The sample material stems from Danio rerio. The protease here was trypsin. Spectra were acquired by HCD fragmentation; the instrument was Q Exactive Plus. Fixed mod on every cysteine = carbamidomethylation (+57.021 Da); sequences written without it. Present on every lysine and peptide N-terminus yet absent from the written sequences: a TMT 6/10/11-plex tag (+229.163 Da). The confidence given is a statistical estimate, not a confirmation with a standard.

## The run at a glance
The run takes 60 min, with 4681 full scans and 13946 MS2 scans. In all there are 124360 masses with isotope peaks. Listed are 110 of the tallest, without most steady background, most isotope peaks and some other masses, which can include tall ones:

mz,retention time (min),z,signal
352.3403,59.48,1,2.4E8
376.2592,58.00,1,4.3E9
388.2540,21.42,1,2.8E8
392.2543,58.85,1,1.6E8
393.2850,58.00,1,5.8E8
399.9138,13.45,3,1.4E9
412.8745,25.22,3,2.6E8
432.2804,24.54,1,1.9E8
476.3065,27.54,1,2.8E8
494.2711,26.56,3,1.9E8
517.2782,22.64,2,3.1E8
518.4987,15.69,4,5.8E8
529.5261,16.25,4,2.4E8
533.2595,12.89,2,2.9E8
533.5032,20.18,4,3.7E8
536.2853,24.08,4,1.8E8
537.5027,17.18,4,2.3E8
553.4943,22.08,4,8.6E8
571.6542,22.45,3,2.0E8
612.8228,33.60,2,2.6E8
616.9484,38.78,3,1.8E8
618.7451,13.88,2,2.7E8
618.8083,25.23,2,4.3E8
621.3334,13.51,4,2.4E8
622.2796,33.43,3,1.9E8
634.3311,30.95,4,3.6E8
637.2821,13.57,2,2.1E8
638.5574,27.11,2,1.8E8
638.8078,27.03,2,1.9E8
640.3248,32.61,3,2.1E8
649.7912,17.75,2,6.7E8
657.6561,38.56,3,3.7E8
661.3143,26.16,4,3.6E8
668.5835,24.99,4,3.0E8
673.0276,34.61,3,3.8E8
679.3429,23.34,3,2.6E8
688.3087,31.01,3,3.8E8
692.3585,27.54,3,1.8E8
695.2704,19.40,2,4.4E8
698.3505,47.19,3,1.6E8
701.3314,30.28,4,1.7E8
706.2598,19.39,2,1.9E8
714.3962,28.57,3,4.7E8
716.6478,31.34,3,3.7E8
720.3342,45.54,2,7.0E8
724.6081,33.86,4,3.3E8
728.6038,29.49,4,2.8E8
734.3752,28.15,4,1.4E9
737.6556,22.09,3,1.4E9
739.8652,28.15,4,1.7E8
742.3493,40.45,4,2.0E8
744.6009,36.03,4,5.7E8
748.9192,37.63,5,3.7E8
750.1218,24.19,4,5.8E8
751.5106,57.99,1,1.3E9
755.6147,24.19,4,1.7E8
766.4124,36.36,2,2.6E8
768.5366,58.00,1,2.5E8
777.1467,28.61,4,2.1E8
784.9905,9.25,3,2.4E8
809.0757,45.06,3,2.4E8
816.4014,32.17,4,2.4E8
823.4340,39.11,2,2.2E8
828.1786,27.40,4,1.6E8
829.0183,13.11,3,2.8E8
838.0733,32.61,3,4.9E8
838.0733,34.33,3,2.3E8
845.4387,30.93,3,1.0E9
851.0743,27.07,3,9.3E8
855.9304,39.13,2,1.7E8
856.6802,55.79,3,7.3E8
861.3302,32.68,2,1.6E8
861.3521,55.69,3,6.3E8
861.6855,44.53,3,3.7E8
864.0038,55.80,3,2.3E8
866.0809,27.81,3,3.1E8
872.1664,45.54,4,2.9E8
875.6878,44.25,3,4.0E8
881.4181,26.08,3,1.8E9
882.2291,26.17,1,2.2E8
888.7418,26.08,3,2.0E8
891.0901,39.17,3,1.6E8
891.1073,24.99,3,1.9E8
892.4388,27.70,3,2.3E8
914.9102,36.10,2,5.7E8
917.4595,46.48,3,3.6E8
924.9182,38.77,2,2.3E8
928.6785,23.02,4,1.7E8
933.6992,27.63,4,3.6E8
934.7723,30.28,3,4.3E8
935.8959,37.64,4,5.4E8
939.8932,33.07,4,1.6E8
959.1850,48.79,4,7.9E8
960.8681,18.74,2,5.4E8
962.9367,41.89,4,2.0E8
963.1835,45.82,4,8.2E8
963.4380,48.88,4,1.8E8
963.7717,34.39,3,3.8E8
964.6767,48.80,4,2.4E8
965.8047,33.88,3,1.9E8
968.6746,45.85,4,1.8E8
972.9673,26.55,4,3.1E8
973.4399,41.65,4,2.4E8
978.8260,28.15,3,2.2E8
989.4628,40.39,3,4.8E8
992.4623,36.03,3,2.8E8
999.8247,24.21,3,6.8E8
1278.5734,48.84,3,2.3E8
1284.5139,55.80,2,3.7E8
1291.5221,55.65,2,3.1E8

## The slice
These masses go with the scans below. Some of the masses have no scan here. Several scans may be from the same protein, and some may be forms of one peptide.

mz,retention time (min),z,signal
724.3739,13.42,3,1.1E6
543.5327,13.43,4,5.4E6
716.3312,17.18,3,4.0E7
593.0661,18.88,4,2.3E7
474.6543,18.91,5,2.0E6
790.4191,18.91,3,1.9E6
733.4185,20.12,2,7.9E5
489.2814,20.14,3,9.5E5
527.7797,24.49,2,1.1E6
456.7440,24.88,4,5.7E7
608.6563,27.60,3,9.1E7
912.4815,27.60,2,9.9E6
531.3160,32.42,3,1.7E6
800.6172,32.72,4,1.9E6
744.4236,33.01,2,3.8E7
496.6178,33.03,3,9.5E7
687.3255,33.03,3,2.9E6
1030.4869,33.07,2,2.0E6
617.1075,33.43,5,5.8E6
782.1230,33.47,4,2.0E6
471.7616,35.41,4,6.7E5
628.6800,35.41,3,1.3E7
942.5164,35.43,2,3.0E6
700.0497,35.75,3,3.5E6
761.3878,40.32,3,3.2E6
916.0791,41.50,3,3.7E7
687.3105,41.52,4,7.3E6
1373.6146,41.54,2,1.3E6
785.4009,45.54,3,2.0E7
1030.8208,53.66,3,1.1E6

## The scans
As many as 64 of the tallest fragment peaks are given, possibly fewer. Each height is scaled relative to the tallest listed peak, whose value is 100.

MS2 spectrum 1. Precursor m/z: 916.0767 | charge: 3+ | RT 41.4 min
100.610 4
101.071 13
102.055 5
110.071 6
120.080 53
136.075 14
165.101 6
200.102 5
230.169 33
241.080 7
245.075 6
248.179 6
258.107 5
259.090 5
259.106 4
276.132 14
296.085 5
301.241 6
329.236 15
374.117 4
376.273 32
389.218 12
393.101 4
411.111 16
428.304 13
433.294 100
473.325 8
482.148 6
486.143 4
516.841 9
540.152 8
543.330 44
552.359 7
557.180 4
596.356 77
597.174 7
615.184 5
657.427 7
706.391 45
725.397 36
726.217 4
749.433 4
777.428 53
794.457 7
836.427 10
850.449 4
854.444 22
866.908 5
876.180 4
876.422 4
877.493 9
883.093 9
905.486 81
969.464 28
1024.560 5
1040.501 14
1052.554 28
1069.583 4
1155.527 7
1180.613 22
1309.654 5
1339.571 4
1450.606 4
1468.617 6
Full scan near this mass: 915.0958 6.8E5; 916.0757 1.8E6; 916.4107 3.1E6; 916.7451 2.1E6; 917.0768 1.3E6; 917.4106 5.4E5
Ion assignments:
imm Q 101.071
imm E 102.055
imm F 120.080
imm Y 136.075
AQ internal 200.102
whole tag 230.169
EE-18 internal 241.080
DE internal 245.075
QE internal 258.107
EE internal 259.090
QF internal 276.132
a1 301.241
b1 329.236
DEE internal 374.117
y1 376.273
b2 428.304
y2 433.294
b3 543.330
y3 596.356
b4 706.391
y4 725.397
a5 749.433
b5 777.428
y5-18 836.427
y5 854.444
a6 877.493
b6 905.486
y6 969.464
a7 1024.560
y7 1040.501
b7 1052.554
y8 1155.527
b8 1180.613
b9 1309.654
y10-98 1339.571
y11-98 1468.617
Best hit: VVDYAQFQES(ph)DDADEEYGK, probability 99%
From: Nuclear ubiquitous casein and cyclin-dependent kinase substrate 1b (nucks1b, A6H8R5)

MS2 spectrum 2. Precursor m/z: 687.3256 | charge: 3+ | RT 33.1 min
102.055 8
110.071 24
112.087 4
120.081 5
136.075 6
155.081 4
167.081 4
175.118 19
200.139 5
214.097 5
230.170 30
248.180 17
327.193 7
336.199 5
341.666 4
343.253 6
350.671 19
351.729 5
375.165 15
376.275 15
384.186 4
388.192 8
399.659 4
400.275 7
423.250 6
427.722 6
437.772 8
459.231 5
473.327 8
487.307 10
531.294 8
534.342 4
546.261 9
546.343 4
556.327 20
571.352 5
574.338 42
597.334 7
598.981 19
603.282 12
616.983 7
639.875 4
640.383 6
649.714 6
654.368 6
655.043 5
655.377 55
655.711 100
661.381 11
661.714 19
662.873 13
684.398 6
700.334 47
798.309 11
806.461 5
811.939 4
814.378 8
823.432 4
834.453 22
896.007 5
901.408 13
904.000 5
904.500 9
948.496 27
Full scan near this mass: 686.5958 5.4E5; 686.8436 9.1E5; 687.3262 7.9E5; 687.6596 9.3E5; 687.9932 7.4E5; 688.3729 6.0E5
Ion assignments:
imm R-17 112.087
imm Y 136.075
y1 175.118
whole tag 230.170
y8-98^2+ 350.671
PYN internal 375.165
y4-98 388.192
y8^2+ 399.659
b2 400.275
y5-98 459.231
b3 487.307
y6-98 546.261
a4 546.343
b4-18 556.327
b4 574.338
y7-98 603.282
y8-98 700.334
y8 798.309
a6 806.461
y9-98 814.378
b6 834.453
y10-98 901.408
b7 948.496
Best hit: GISSPYNLSNPGSASGS(ph)R, probability 50% / GISSPYNLSNPGSAS(ph)GSR, probability 45%
The site of the modification is ambiguous.
From: Desmoplakin-B isoform X1 (dspb, A0AC58I232)

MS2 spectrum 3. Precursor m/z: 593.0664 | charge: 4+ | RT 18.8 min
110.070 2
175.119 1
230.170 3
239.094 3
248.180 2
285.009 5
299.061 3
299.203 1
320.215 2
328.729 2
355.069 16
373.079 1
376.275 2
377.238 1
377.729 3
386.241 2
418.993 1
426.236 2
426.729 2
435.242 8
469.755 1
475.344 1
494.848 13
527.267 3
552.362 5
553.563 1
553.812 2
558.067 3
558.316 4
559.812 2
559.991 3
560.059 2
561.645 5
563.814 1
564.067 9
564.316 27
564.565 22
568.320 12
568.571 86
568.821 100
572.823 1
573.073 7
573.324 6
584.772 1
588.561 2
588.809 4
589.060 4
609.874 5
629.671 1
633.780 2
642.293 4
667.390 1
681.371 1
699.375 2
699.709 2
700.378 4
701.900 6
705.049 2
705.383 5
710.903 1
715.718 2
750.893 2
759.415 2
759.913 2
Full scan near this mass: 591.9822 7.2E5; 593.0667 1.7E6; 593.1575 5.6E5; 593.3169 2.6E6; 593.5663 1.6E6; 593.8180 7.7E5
Ion assignments:
whole tag 230.170
b3^2+ 320.215
y1 376.275
b4^2+ 377.729
b5-18^2+ 426.236
b5-17^2+ 426.729
b5^2+ 435.242
b6-98^2+ 469.755
y2 475.344
y5^2+ 494.848
b7-98^2+ 527.267
y6^2+ 552.362
parent-98^4+ 568.571
parent-98^4+ M+1 568.821
parent-18^4+ 588.561
parent-17^4+ 588.809
parent-17^4+ M+1 589.060
y7^2+ 609.874
b9-98^2+ 642.293
y8^2+ 667.390
y9-98^2+ 701.900
y9^2+ 750.893
y10-98^2+ 759.415
y10-98^2+ M+1 759.913
Best hit: RPRDDS(ph)DDDGKVVK, probability 99%
From: Nuclear ubiquitous casein and cyclin-dependent kinase substrate 1b (nucks1b, A6H8R5)

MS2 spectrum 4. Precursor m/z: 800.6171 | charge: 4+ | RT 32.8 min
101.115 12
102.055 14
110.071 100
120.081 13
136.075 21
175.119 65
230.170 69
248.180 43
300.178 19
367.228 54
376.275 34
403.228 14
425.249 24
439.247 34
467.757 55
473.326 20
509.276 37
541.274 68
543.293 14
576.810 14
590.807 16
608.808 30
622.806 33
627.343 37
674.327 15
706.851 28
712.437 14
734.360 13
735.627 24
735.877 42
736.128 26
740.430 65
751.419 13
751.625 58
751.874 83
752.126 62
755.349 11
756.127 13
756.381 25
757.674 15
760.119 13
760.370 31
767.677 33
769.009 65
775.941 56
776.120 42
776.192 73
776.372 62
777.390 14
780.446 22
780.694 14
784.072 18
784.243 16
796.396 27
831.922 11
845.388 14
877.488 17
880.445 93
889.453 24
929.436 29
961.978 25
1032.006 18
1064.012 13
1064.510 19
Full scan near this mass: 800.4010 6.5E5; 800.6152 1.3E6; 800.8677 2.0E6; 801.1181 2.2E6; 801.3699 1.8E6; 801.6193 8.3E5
Ion assignments:
imm E 102.055
imm H 110.071
imm Y 136.075
y1 175.119
whole tag 230.170
b1 367.228
y3 403.228
b5^2+ 439.247
b6^2+ 467.757
b7^2+ 541.274
b8^2+ 622.806
b3 627.343
y6-98 674.327
b10^2+ 706.851
a4 712.437
b4 740.430
parent-98^4+ 776.120
parent-98^4+ M+1 776.372
y15-98^2+ 845.388
b5 877.488
y17-98^2+ 929.436
Best hit: HPYIHGM(ox)YPAPLAQPERGS(ph)MAS(ph)LDR, probability 99%
From: ARVCF delta catenin family member b isoform X1 (arvcfb, A0A8M3B2J5)

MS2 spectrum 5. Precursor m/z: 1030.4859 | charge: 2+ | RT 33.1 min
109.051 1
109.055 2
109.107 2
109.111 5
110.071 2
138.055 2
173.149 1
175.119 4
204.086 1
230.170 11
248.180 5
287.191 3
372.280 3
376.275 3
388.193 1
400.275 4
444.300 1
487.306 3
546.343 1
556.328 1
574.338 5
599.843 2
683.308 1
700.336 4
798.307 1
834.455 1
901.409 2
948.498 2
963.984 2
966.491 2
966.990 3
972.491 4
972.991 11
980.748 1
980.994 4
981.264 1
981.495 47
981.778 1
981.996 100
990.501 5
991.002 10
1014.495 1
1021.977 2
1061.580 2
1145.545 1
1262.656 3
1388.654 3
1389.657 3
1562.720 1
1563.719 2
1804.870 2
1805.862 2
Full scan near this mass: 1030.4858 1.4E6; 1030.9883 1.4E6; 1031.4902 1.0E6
Ion assignments:
y1 175.119
whole tag 230.170
b1 287.191
a2 372.280
y4-98 388.193
b2 400.275
b3 487.306
a4 546.343
b4-18 556.328
b4 574.338
y8-98 700.336
y8 798.307
b6 834.455
y10-98 901.409
b7 948.498
parent-98^2+ 981.495
parent-98^2+ M+1 981.996
y11-98 1014.495
parent-17^2+ 1021.977
b8 1061.580
b10 1262.656
y14-98 1388.654
y14-98 M+1 1389.657
y16-98 1562.720
y16-98 M+1 1563.719
Best hit: GISSPYNLSNPGSAS(ph)GSR, probability 50% / GISSPYNLSNPGSASGS(ph)R, probability 40% / GISSPYNLSNPGS(ph)ASGSR, probability 10%
The site of the modification is ambiguous.
From: Desmoplakin-B isoform X1 (dspb, A0AC58I232)

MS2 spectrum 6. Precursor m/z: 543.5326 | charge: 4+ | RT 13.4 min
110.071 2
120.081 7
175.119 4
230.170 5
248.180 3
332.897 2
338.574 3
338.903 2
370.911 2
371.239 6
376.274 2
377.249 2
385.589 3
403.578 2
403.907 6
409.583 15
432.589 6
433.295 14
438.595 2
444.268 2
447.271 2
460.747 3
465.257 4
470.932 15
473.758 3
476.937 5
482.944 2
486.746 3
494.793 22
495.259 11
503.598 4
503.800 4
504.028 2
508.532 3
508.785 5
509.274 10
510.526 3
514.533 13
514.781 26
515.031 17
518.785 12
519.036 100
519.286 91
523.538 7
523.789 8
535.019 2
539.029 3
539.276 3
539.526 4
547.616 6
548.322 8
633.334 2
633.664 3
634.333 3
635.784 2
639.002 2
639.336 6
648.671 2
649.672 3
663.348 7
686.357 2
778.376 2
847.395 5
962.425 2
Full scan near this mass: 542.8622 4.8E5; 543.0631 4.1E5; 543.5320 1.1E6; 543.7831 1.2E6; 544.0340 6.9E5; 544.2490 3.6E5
Ion assignments:
whole tag 230.170
b4^3+ 332.897
b5^3+ 371.239
y1 376.274
b6^3+ 409.583
y2 433.295
parent-98^4+ 519.036
parent-98^4+ M+1 519.286
parent-18^4+ 539.029
parent-17^4+ 539.276
parent-17^4+ M+1 539.526
y3 548.322
y4 663.348
y5 778.376
y6-98 847.395
y7-98 962.425
Best hit: KRPRDDS(ph)DDDGK, probability 99%
From: Nuclear ubiquitous casein and cyclin-dependent kinase substrate 1b (nucks1b, A6H8R5)

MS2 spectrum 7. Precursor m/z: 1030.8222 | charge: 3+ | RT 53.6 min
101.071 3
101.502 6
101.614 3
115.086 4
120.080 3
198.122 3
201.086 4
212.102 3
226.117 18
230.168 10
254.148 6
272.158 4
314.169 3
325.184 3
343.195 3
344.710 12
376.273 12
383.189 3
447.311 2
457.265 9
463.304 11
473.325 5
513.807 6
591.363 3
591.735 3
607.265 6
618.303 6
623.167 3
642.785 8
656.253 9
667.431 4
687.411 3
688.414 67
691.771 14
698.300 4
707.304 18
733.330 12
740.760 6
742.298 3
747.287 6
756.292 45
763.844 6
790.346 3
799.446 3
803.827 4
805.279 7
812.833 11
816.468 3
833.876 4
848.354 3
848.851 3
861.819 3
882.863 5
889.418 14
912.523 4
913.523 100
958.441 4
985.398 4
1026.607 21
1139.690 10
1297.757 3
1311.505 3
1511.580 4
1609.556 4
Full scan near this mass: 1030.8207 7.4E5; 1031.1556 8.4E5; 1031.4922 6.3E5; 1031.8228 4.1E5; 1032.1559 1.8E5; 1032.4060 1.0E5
Ion assignments:
imm Q 101.071
PQ-28 internal 198.122
EA internal 201.086
PQ internal 226.117
whole tag 230.168
LAS-18 internal 254.148
LAS internal 272.158
AEL internal 314.169
LASA internal 343.195
y4^2+ 344.710
y1 376.273
y6^2+ 457.265
y2 463.304
y7^2+ 513.807
y3 591.363
b3 618.303
y4 688.414
b4 733.330
b5 790.346
y5-17 799.446
y5 816.468
b6 889.418
y6 913.523
b7-98 958.441
y7 1026.607
y8 1139.690
y10 1297.757
b10-98 1311.505
b12-98 1511.580
b12 1609.556
Best hit: DSWDGVS(ph)GS(ph)EAELASAILPQPQSK, probability 99%
From: Leukocyte receptor cluster (LRC) member 9 (leng9, F1R3F5)

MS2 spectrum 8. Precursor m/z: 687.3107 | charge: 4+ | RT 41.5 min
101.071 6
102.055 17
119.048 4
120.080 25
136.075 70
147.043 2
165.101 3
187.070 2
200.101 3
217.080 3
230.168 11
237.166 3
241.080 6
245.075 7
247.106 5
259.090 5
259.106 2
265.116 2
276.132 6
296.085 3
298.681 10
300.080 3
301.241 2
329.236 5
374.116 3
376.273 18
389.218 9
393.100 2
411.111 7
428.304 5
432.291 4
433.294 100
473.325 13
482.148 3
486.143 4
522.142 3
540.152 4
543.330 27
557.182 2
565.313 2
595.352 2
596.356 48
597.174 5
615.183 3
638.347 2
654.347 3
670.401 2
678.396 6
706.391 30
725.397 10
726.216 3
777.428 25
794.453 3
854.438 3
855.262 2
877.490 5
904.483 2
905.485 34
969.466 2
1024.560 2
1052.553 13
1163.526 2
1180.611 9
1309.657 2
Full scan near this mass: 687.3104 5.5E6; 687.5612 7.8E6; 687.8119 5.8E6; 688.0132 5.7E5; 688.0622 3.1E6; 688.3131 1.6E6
Same neutral mass as scan 1, in a different charge state and at about the same time. Recurring here: that scan's b8, b9, y1, y2, y3, y4, y5 and y6.
Ion assignments:
imm Q 101.071
imm E 102.055
imm F 120.080
imm Y 136.075
DA internal 187.070
AQ internal 200.101
DE-28 internal 217.080
whole tag 230.168
EE-18 internal 241.080
DE internal 245.075
EE internal 259.090
QF internal 276.132
y3^2+ 298.681
a1 301.241
b1 329.236
DEE internal 374.116
y1 376.273
b2 428.304
y2 433.294
b3 543.330
y3 596.356
a4 678.396
b4 706.391
y4 725.397
b5 777.428
y5 854.438
a6 877.490
b6 905.485
y6 969.466
a7 1024.560
b7 1052.553
b8 1180.611
b9 1309.657
Best hit: VVDYAQFQES(ph)DDADEEYGK, probability 99%
From: Nuclear ubiquitous casein and cyclin-dependent kinase substrate 1b (nucks1b, A6H8R5)

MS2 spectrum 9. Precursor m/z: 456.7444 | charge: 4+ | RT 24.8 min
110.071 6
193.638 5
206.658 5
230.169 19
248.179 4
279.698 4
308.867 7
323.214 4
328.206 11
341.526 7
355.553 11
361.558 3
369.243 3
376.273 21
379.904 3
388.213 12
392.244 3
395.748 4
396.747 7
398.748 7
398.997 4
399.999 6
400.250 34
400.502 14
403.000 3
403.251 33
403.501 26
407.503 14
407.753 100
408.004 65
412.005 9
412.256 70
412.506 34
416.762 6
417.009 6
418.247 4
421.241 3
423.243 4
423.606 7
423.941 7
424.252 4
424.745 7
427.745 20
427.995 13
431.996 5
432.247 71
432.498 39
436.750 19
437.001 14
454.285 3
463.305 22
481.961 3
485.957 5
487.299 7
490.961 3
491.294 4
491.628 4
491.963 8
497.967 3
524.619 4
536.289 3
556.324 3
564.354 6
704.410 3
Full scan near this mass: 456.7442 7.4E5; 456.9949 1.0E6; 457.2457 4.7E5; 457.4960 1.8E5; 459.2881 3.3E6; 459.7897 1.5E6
Ion assignments:
b1^2+ 193.638
whole tag 230.169
b4-98^2+ 328.206
b6^3+ 341.526
y1 376.273
parent-98^4+ 432.247
parent-98^4+ M+1 432.498
y2 463.305
y7-98^2+ 487.299
y7^2+ 536.289
y3 564.354
y5-98 704.410
Best hit: RLSS(ph)LRAS(ph)TSK, probability 65% / RLS(ph)SLRAS(ph)TSK, probability 25%
The site of the modification is ambiguous.
From: 40S ribosomal protein S6 (rps6, Q6DHL6)

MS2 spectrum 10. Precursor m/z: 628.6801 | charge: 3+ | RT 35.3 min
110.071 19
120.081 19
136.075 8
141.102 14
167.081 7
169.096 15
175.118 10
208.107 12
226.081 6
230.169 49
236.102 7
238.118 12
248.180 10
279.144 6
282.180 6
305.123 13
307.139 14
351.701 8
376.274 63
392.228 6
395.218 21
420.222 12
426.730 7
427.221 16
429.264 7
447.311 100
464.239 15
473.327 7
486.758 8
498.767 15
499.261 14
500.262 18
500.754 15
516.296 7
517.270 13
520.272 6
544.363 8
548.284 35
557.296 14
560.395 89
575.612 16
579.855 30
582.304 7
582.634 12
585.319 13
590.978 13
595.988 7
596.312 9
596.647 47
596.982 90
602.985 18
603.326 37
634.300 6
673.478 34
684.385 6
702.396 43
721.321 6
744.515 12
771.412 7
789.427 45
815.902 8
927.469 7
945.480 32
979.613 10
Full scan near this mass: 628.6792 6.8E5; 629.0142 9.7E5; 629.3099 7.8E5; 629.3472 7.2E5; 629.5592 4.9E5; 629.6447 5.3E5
Ion assignments:
whole tag 230.169
PAL internal 282.180
y1 376.274
b3 429.264
y2 447.311
b4 516.296
y3 560.395
b5-18 585.319
b5 603.326
y4 673.478
b6-18 684.385
b6 702.396
y5 744.515
b7-18 771.412
b7 789.427
b9-98 945.480
Best hit: AAGSSVSSS(ph)PALLAK, probability 90% / AAGSSVSS(ph)SPALLAK, probability 5%
The site of the modification is ambiguous.
From: DENN domain-containing protein 4C isoform X1 (dennd4c, A0A8M2BE44)

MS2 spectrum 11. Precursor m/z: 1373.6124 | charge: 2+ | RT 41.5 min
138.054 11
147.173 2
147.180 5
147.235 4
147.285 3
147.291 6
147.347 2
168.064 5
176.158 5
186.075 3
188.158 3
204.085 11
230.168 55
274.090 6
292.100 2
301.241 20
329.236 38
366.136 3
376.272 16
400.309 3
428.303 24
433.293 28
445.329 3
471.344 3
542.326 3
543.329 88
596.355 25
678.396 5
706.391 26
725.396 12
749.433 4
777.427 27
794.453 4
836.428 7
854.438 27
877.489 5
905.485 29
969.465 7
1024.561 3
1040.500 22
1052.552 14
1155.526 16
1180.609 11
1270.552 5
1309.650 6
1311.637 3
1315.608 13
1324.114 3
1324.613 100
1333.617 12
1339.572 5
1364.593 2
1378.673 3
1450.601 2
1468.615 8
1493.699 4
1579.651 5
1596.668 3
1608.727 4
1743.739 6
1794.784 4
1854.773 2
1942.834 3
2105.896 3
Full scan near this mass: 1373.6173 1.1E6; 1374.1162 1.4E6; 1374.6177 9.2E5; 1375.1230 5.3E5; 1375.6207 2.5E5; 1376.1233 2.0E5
The same neutral mass as scan 1, at another charge and at about the same time. Shared peaks include scan 1's y1, y2, y3, y4, y5, y6, y7 and y8.
Ion assignments:
whole tag 230.168
a1 301.241
b1 329.236
y1 376.272
a2 400.309
b2 428.303
y2 433.293
b3 543.329
y3 596.355
a4 678.396
b4 706.391
y4 725.396
a5 749.433
b5 777.427
y5-18 836.428
y5 854.438
a6 877.489
b6 905.485
y6 969.465
a7 1024.561
y7 1040.500
b7 1052.552
y8 1155.526
b8 1180.609
y9 1270.552
b9 1309.650
parent-98^2+ 1324.613
y10-98 1339.572
parent-18^2+ 1364.593
b10-98 1378.673
y11-98 1468.615
b11-98 1493.699
y12-98 1596.668
b12-98 1608.727
y13-98 1743.739
b14-98 1794.784
y15-98 1942.834
y16-98 2105.896
Best hit: VVDYAQFQES(ph)DDADEEYGK, probability 99%
From: Nuclear ubiquitous casein and cyclin-dependent kinase substrate 1b (nucks1b, A6H8R5)

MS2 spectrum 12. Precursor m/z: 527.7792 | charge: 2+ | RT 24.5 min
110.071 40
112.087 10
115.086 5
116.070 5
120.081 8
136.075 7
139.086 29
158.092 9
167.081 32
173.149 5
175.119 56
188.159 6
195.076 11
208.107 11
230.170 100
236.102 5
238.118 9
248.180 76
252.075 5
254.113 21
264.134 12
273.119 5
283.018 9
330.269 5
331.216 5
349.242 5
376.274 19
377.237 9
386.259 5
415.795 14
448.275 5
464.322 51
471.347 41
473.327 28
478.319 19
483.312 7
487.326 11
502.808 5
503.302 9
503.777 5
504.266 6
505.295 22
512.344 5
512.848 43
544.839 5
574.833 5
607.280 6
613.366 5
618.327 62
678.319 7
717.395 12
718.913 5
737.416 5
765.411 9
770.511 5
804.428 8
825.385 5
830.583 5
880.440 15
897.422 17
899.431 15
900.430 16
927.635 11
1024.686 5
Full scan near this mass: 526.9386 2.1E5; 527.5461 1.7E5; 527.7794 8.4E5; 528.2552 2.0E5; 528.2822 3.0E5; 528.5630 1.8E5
Ion assignments:
imm R-17 112.087
imm F 120.081
imm Y 136.075
y1-17 158.092
y1 175.119
whole tag 230.170
y2-17 273.119
a1 349.242
b1 377.237
b2 448.275
b3 505.295
y5 607.280
y6 678.319
a5 737.416
b5 765.411
b6 880.440
Best hit: FAGPYDR, probability 75%
From: Uricase (uox, Q6DG85), if the peptide is right

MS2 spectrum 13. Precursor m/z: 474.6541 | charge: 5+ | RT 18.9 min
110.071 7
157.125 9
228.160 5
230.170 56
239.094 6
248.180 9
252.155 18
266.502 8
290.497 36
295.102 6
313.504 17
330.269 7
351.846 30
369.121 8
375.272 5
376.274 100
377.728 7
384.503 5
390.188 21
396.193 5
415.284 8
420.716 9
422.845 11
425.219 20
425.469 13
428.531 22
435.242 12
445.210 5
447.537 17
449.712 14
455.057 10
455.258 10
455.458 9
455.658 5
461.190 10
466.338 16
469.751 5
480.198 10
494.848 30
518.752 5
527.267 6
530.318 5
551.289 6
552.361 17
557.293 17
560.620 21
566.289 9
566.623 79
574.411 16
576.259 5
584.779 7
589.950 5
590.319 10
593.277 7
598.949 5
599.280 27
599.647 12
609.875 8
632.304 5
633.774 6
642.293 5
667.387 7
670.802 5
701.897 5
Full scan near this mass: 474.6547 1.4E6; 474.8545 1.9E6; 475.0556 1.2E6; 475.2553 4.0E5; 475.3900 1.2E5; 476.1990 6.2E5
Same neutral mass as scan 3, at another charge and at about the same time. Shared peaks include that scan's b4^2+, b5^2+, y1, y5^2+, y6^2+, y7^2+ and y8^2+.
Ion assignments:
whole tag 230.170
b4^3+ 252.155
b5^3+ 290.497
y1 376.274
b4^2+ 377.728
b7^3+ 384.503
GK internal 415.284
b8^3+ 422.845
b5^2+ 435.242
parent-98^5+ 455.057
parent-98^5+ M+1 455.258
parent-98^5+ M+2 455.458
parent-98^5+ M+3 455.658
b9^3+ 461.190
y4^2+ 466.338
b6-98^2+ 469.751
b10^3+ 480.198
y5^2+ 494.848
b7-98^2+ 527.267
y6^2+ 552.361
y3 574.411
b7^2+ 576.259
b8-98^2+ 584.779
b11^3+ 599.280
y7^2+ 609.875
b12^3+ 632.304
b9-98^2+ 642.293
y8^2+ 667.387
b10-98^2+ 670.802
y9-98^2+ 701.897
Best hit: RPRDDS(ph)DDDGKVVK, probability 99%
From: Nuclear ubiquitous casein and cyclin-dependent kinase substrate 1b (nucks1b, A6H8R5)

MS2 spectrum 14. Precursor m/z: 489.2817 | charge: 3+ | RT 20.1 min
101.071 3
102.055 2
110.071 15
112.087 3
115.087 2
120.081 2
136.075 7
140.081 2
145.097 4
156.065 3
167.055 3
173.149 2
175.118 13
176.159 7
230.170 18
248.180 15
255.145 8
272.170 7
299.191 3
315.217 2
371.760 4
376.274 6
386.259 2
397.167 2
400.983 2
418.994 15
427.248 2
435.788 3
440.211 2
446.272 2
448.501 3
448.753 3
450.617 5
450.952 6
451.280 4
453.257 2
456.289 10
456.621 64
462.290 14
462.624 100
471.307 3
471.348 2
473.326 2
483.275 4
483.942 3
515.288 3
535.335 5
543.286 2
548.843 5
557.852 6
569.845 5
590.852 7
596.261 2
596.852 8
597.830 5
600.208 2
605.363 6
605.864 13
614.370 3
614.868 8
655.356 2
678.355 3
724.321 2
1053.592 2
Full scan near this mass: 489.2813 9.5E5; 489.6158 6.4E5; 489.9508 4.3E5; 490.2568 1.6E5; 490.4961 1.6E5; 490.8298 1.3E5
Ion assignments:
imm Q 101.071
imm R-17 112.087
y1 175.118
whole tag 230.170
y2-17 255.145
y2 272.170
y3^2+ 315.217
y4^2+ 371.760
b1 397.167
b2-98 427.248
y5^2+ 435.788
parent-98^3+ 456.621
y6^2+ 471.307
parent-18^3+ 483.275
y7^2+ 535.335
b6-98^2+ 548.843
b3 596.261
b6^2+ 597.830
b4 724.321
Best hit: S(ph)QAQLKPR, probability 99%
From: Eukaryotic translation initiation factor 3 subunit D (eif3d, Q6TH15)

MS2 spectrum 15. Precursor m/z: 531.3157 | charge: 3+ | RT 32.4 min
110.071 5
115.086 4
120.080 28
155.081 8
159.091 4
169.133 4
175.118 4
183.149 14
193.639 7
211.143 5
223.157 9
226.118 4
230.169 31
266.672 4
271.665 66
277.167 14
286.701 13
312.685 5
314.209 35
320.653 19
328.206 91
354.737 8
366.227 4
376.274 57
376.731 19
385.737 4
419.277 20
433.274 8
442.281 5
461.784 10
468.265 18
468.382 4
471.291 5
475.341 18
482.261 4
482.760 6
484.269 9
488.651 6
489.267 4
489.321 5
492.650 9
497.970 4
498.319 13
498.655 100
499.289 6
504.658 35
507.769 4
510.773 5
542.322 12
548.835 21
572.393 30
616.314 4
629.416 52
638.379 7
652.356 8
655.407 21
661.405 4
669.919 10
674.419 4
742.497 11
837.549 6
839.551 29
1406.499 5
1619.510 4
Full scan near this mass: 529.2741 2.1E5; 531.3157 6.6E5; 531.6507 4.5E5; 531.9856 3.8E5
Ion assignments:
GP internal 155.081
LP-28 internal 183.149
b1^2+ 193.639
LP internal 211.143
whole tag 230.169
b3-98^2+ 271.665
y3^2+ 286.701
b3^2+ 320.653
b4-98^2+ 328.206
y1 376.274
b5-98^2+ 376.731
b6-98^2+ 433.274
b7-98^2+ 461.784
y2 475.341
b6^2+ 482.261
parent-98^3+ 498.655
b7^2+ 510.773
b3-98 542.322
y3 572.393
y4 629.416
b4-98 655.407
y5 742.497
y6 839.551
Best hit: RSS(ph)LPIGPVK, probability 85% / RS(ph)SLPIGPVK, probability 10%
The site of the modification is ambiguous.
From: DENN domain-containing protein 4C isoform X1 (dennd4c, A0A8M2BE44)

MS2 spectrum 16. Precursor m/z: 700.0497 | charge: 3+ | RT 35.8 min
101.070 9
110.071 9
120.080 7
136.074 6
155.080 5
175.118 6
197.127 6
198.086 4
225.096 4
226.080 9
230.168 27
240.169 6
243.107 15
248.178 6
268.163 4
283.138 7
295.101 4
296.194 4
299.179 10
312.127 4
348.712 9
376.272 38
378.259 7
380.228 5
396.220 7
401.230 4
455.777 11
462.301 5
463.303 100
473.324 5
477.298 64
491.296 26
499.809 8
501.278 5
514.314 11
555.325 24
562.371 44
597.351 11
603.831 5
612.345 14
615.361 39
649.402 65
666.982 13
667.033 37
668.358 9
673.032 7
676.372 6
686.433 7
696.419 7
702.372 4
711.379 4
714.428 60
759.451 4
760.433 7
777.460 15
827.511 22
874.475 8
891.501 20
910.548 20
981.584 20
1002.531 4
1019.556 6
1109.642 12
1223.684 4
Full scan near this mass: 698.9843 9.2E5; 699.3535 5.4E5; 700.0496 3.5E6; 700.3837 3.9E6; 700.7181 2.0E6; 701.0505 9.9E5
Ion assignments:
imm Q 101.070
whole tag 230.168
QN internal 243.107
LT(ph) internal 295.101
y1 376.272
y5-18^2+ 380.228
b2 401.230
y2 463.303
y7-18^2+ 501.278
b3 514.314
y3 562.371
b4-18 597.351
b4 615.361
y4 649.402
a5 686.433
b5-18 696.419
b5 714.428
y5-18 759.451
y5-17 760.433
y5 777.460
b6 827.511
y6-17 874.475
y6 891.501
b7-98 910.548
b8-98 981.584
y7-17 1002.531
y7 1019.556
b9-98 1109.642
b10-98 1223.684
Best hit: GNLTVLT(ph)AQNQSVSK, probability 99%
From: 4-hydroxyphenylpyruvate dioxygenase (hpd, Q6TGZ5)

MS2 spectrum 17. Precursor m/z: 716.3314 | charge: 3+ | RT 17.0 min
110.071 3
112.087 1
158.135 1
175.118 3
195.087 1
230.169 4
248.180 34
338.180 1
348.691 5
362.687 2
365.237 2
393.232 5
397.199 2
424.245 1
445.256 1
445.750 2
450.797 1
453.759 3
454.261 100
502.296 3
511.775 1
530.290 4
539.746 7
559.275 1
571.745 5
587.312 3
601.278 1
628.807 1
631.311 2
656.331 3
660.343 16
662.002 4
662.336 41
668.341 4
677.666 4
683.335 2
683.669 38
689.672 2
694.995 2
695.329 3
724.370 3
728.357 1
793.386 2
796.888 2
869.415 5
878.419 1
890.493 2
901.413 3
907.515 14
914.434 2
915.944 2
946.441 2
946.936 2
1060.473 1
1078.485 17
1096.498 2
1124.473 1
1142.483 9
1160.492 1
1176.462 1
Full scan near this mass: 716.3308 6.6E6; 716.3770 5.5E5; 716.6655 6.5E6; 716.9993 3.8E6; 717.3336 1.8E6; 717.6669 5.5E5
Ion assignments: none made
Best hit: no confident match

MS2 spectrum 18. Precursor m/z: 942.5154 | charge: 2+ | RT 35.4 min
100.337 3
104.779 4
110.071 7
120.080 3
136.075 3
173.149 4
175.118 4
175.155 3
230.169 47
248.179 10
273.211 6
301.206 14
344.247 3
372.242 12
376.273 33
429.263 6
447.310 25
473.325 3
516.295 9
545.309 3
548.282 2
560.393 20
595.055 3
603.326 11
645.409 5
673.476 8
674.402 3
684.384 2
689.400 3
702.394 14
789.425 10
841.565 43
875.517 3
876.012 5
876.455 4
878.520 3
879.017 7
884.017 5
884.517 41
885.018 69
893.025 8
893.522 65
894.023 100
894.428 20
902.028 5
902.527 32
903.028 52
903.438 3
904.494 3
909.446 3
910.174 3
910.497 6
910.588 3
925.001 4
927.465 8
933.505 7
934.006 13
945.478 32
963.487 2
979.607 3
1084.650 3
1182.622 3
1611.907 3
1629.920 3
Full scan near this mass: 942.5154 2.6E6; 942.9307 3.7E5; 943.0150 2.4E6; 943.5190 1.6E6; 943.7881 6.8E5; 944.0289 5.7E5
The same neutral mass as scan 10, at another charge and at about the same time. The peaks in common include that scan's b4, b5, b6, b7, y1, y2, y3 and y4.
Ion assignments:
whole tag 230.169
a1 273.211
b1 301.206
a2 344.247
b2 372.242
y1 376.273
b3 429.263
y2 447.310
b4 516.295
y3 560.393
b5 603.326
y4 673.476
a6 674.402
b6-18 684.384
b6 702.394
b7 789.425
y6 841.565
b8 876.455
parent-98^2+ 893.522
parent-98^2+ M+1 894.023
y7-98 910.588
parent-18^2+ 933.505
parent-18^2+ M+1 934.006
b9-98 945.478
y9-98 1084.650
y9 1182.622
Best hit: AAGSSVSSS(ph)PALLAK, probability 98%
From: DENN domain-containing protein 4C isoform X1 (dennd4c, A0A8M2BE44)

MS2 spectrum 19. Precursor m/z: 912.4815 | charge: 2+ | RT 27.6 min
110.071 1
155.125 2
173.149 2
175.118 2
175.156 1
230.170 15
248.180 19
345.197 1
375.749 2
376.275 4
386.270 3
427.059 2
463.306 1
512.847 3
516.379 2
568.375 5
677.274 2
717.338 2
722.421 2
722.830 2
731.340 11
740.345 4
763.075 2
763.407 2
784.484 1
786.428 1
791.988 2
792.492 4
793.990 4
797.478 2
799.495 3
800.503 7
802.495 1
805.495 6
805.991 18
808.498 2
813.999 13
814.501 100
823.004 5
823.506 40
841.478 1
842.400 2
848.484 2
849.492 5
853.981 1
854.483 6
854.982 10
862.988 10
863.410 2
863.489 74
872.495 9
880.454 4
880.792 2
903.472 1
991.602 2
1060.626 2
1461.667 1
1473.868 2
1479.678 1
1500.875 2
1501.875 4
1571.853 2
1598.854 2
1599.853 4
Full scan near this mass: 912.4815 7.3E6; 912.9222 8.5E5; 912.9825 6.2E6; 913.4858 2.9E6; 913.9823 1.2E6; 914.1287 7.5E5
Ion assignments:
whole tag 230.170
y1 376.275
b1 386.270
y2 463.306
b3-98 568.375
y5 722.421
parent-98^2+ 863.489
parent-18^2+ 903.472
y7 991.602
y8-98 1060.626
Best hit: RLS(ph)S(ph)LRASTSK, probability 98%
From: 40S ribosomal protein S6 (rps6, Q6DHL6)

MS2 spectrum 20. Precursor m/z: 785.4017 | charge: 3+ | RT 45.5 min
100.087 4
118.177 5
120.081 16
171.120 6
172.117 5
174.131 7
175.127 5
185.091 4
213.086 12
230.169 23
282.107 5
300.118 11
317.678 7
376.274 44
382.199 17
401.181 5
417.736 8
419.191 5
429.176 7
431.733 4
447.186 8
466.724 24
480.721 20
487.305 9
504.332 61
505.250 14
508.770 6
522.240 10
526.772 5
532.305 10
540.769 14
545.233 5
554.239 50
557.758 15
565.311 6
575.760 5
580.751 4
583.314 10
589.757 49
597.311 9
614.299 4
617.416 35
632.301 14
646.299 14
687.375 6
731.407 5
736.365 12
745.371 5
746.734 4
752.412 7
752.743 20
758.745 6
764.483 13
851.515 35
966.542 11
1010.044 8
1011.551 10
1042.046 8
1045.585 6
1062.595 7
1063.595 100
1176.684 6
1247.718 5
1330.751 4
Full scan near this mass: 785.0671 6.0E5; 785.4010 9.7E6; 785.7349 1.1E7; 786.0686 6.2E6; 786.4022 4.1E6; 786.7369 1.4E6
Ion assignments:
whole tag 230.169
y1 376.274
y2-17 487.305
y2 504.332
b6-98^2+ 614.299
y10-98^2+ 687.375
y10^2+ 736.365
parent-98^3+ 752.743
Best hit: S(ph)KES(ph)QM(ox)RAAINQK, probability 70%
From: Transcription and mRNA export factor ENY2 (eny2, Q6DH42), if the peptide is right

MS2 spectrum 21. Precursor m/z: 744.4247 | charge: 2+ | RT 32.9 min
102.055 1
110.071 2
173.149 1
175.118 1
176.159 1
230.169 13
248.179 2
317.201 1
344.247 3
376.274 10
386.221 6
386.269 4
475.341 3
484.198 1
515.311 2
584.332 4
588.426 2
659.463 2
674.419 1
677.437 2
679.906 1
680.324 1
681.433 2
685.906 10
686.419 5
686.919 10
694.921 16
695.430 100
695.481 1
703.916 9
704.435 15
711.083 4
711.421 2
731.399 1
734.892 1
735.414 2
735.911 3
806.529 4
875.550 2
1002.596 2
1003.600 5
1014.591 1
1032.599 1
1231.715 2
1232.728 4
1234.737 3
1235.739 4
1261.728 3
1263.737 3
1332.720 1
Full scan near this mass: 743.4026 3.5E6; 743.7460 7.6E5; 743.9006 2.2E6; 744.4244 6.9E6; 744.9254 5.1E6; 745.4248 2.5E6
Ion assignments:
imm E 102.055
whole tag 230.169
y1 376.274
b1 386.269
y2 475.341
b2 515.311
b3-98 584.332
y3 588.426
y4 659.463
parent-98^2+ 695.430
b4-98 731.399
parent-18^2+ 735.414
parent-17^2+ 735.911
y5 806.529
y6-98 875.550
b7-98 1014.591
Best hit: RES(ph)FALVK, probability 99%
From: Protein phosphatase Slingshot homolog 1 (si:ch211-203d1.3, A0A8M9PUK7)

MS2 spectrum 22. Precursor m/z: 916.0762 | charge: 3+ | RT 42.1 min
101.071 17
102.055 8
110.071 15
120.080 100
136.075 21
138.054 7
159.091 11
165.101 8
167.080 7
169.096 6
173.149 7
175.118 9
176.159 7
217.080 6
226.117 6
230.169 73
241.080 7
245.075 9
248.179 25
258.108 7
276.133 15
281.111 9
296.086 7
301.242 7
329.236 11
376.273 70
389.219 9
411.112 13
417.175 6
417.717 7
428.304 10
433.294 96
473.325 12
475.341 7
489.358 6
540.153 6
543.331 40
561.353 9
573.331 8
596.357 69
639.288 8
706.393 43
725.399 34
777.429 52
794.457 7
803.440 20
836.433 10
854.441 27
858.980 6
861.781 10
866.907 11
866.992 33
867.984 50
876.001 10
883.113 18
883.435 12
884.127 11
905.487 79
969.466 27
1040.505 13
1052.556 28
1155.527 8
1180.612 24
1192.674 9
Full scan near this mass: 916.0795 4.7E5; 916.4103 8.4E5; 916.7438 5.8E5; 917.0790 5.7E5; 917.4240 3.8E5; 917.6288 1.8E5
The same precursor as scan 1. Shared peaks include that scan's y1, y2, y3, y4, y5, y6, y7 and y8.
Ion assignments:
imm Q 101.071
imm E 102.055
imm F 120.080
imm Y 136.075
DE-28 internal 217.080
whole tag 230.169
DE internal 245.075
QE internal 258.108
QF internal 276.133
a1 301.242
b1 329.236
y1 376.273
b2 428.304
y2 433.294
b3 543.331
y3 596.357
b4 706.393
y4 725.399
b5 777.429
y5-18 836.433
y5 854.441
b6 905.487
y6 969.466
y7 1040.505
b7 1052.556
y8 1155.527
b8 1180.612
Best hit: VVDYAQFQES(ph)DDADEEYGK, probability 99%
From: Nuclear ubiquitous casein and cyclin-dependent kinase substrate 1b (nucks1b, A6H8R5)

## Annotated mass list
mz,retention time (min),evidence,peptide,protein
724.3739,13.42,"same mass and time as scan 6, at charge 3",KRPRDDS(ph)DDDGK,nucks1b
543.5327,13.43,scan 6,KRPRDDS(ph)DDDGK,nucks1b
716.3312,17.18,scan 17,unknown,-
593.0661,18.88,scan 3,RPRDDS(ph)DDDGKVVK,nucks1b
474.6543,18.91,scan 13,RPRDDS(ph)DDDGKVVK,nucks1b
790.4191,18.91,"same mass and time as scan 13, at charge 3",RPRDDS(ph)DDDGKVVK,nucks1b
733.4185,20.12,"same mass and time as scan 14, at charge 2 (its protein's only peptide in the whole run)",S(ph)QAQLKPR,eif3d (rests on one peptide)
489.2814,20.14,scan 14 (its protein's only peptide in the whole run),S(ph)QAQLKPR,eif3d (rests on one peptide)
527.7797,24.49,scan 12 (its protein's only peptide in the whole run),FAGPYDR (uncertain),"uox, if the peptide is right (rests on one peptide)"
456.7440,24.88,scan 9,RLSS(ph)LRAS(ph)TSK (site uncertain),rps6
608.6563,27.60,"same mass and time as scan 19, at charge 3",RLS(ph)S(ph)LRASTSK,rps6
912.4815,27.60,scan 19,RLS(ph)S(ph)LRASTSK,rps6
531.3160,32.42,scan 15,RSS(ph)LPIGPVK (site uncertain),dennd4c
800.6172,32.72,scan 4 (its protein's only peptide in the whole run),HPYIHGM(ox)YPAPLAQPERGS(ph)MAS(ph)LDR,arvcfb (rests on one peptide)
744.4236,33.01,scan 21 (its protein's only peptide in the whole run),RES(ph)FALVK,si:ch211-203d1.3 (rests on one peptide)
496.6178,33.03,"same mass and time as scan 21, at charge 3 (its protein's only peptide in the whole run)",RES(ph)FALVK,si:ch211-203d1.3 (rests on one peptide)
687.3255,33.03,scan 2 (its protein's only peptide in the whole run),GISSPYNLSNPGSASGS(ph)R (site uncertain),dspb (rests on one peptide)
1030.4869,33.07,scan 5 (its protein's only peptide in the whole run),GISSPYNLSNPGSAS(ph)GSR (site uncertain),dspb (rests on one peptide)
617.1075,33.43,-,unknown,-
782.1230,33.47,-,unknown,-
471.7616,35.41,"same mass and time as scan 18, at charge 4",AAGSSVSSS(ph)PALLAK,dennd4c
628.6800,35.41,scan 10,AAGSSVSSS(ph)PALLAK (site uncertain),dennd4c
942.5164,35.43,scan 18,AAGSSVSSS(ph)PALLAK,dennd4c
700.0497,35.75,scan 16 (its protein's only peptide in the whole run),GNLTVLT(ph)AQNQSVSK,hpd (rests on one peptide)
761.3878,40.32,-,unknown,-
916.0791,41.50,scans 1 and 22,VVDYAQFQES(ph)DDADEEYGK,nucks1b
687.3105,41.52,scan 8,VVDYAQFQES(ph)DDADEEYGK,nucks1b
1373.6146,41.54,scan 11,VVDYAQFQES(ph)DDADEEYGK,nucks1b
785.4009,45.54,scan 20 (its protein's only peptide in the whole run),S(ph)KES(ph)QM(ox)RAAINQK (uncertain),"eny2, if the peptide is right (rests on one peptide)"
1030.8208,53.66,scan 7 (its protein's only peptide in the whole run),DSWDGVS(ph)GS(ph)EAELASAILPQPQSK,leng9 (rests on one peptide)

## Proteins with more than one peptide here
- Scans 1, 3, 6, 8, 11, 13 and 22: 3 peptides of Nuclear ubiquitous casein and cyclin-dependent kinase substrate 1b (nucks1b, A6H8R5). These scans cover residues 10-28 and 93-107 of its 300 residues.
- Scans 10, 15 and 18: 2 peptides of DENN domain-containing protein 4C isoform X1 (dennd4c, A0A8M2BE44). These scans cover residues 732-746 and 1308-1317 of its 1943 residues.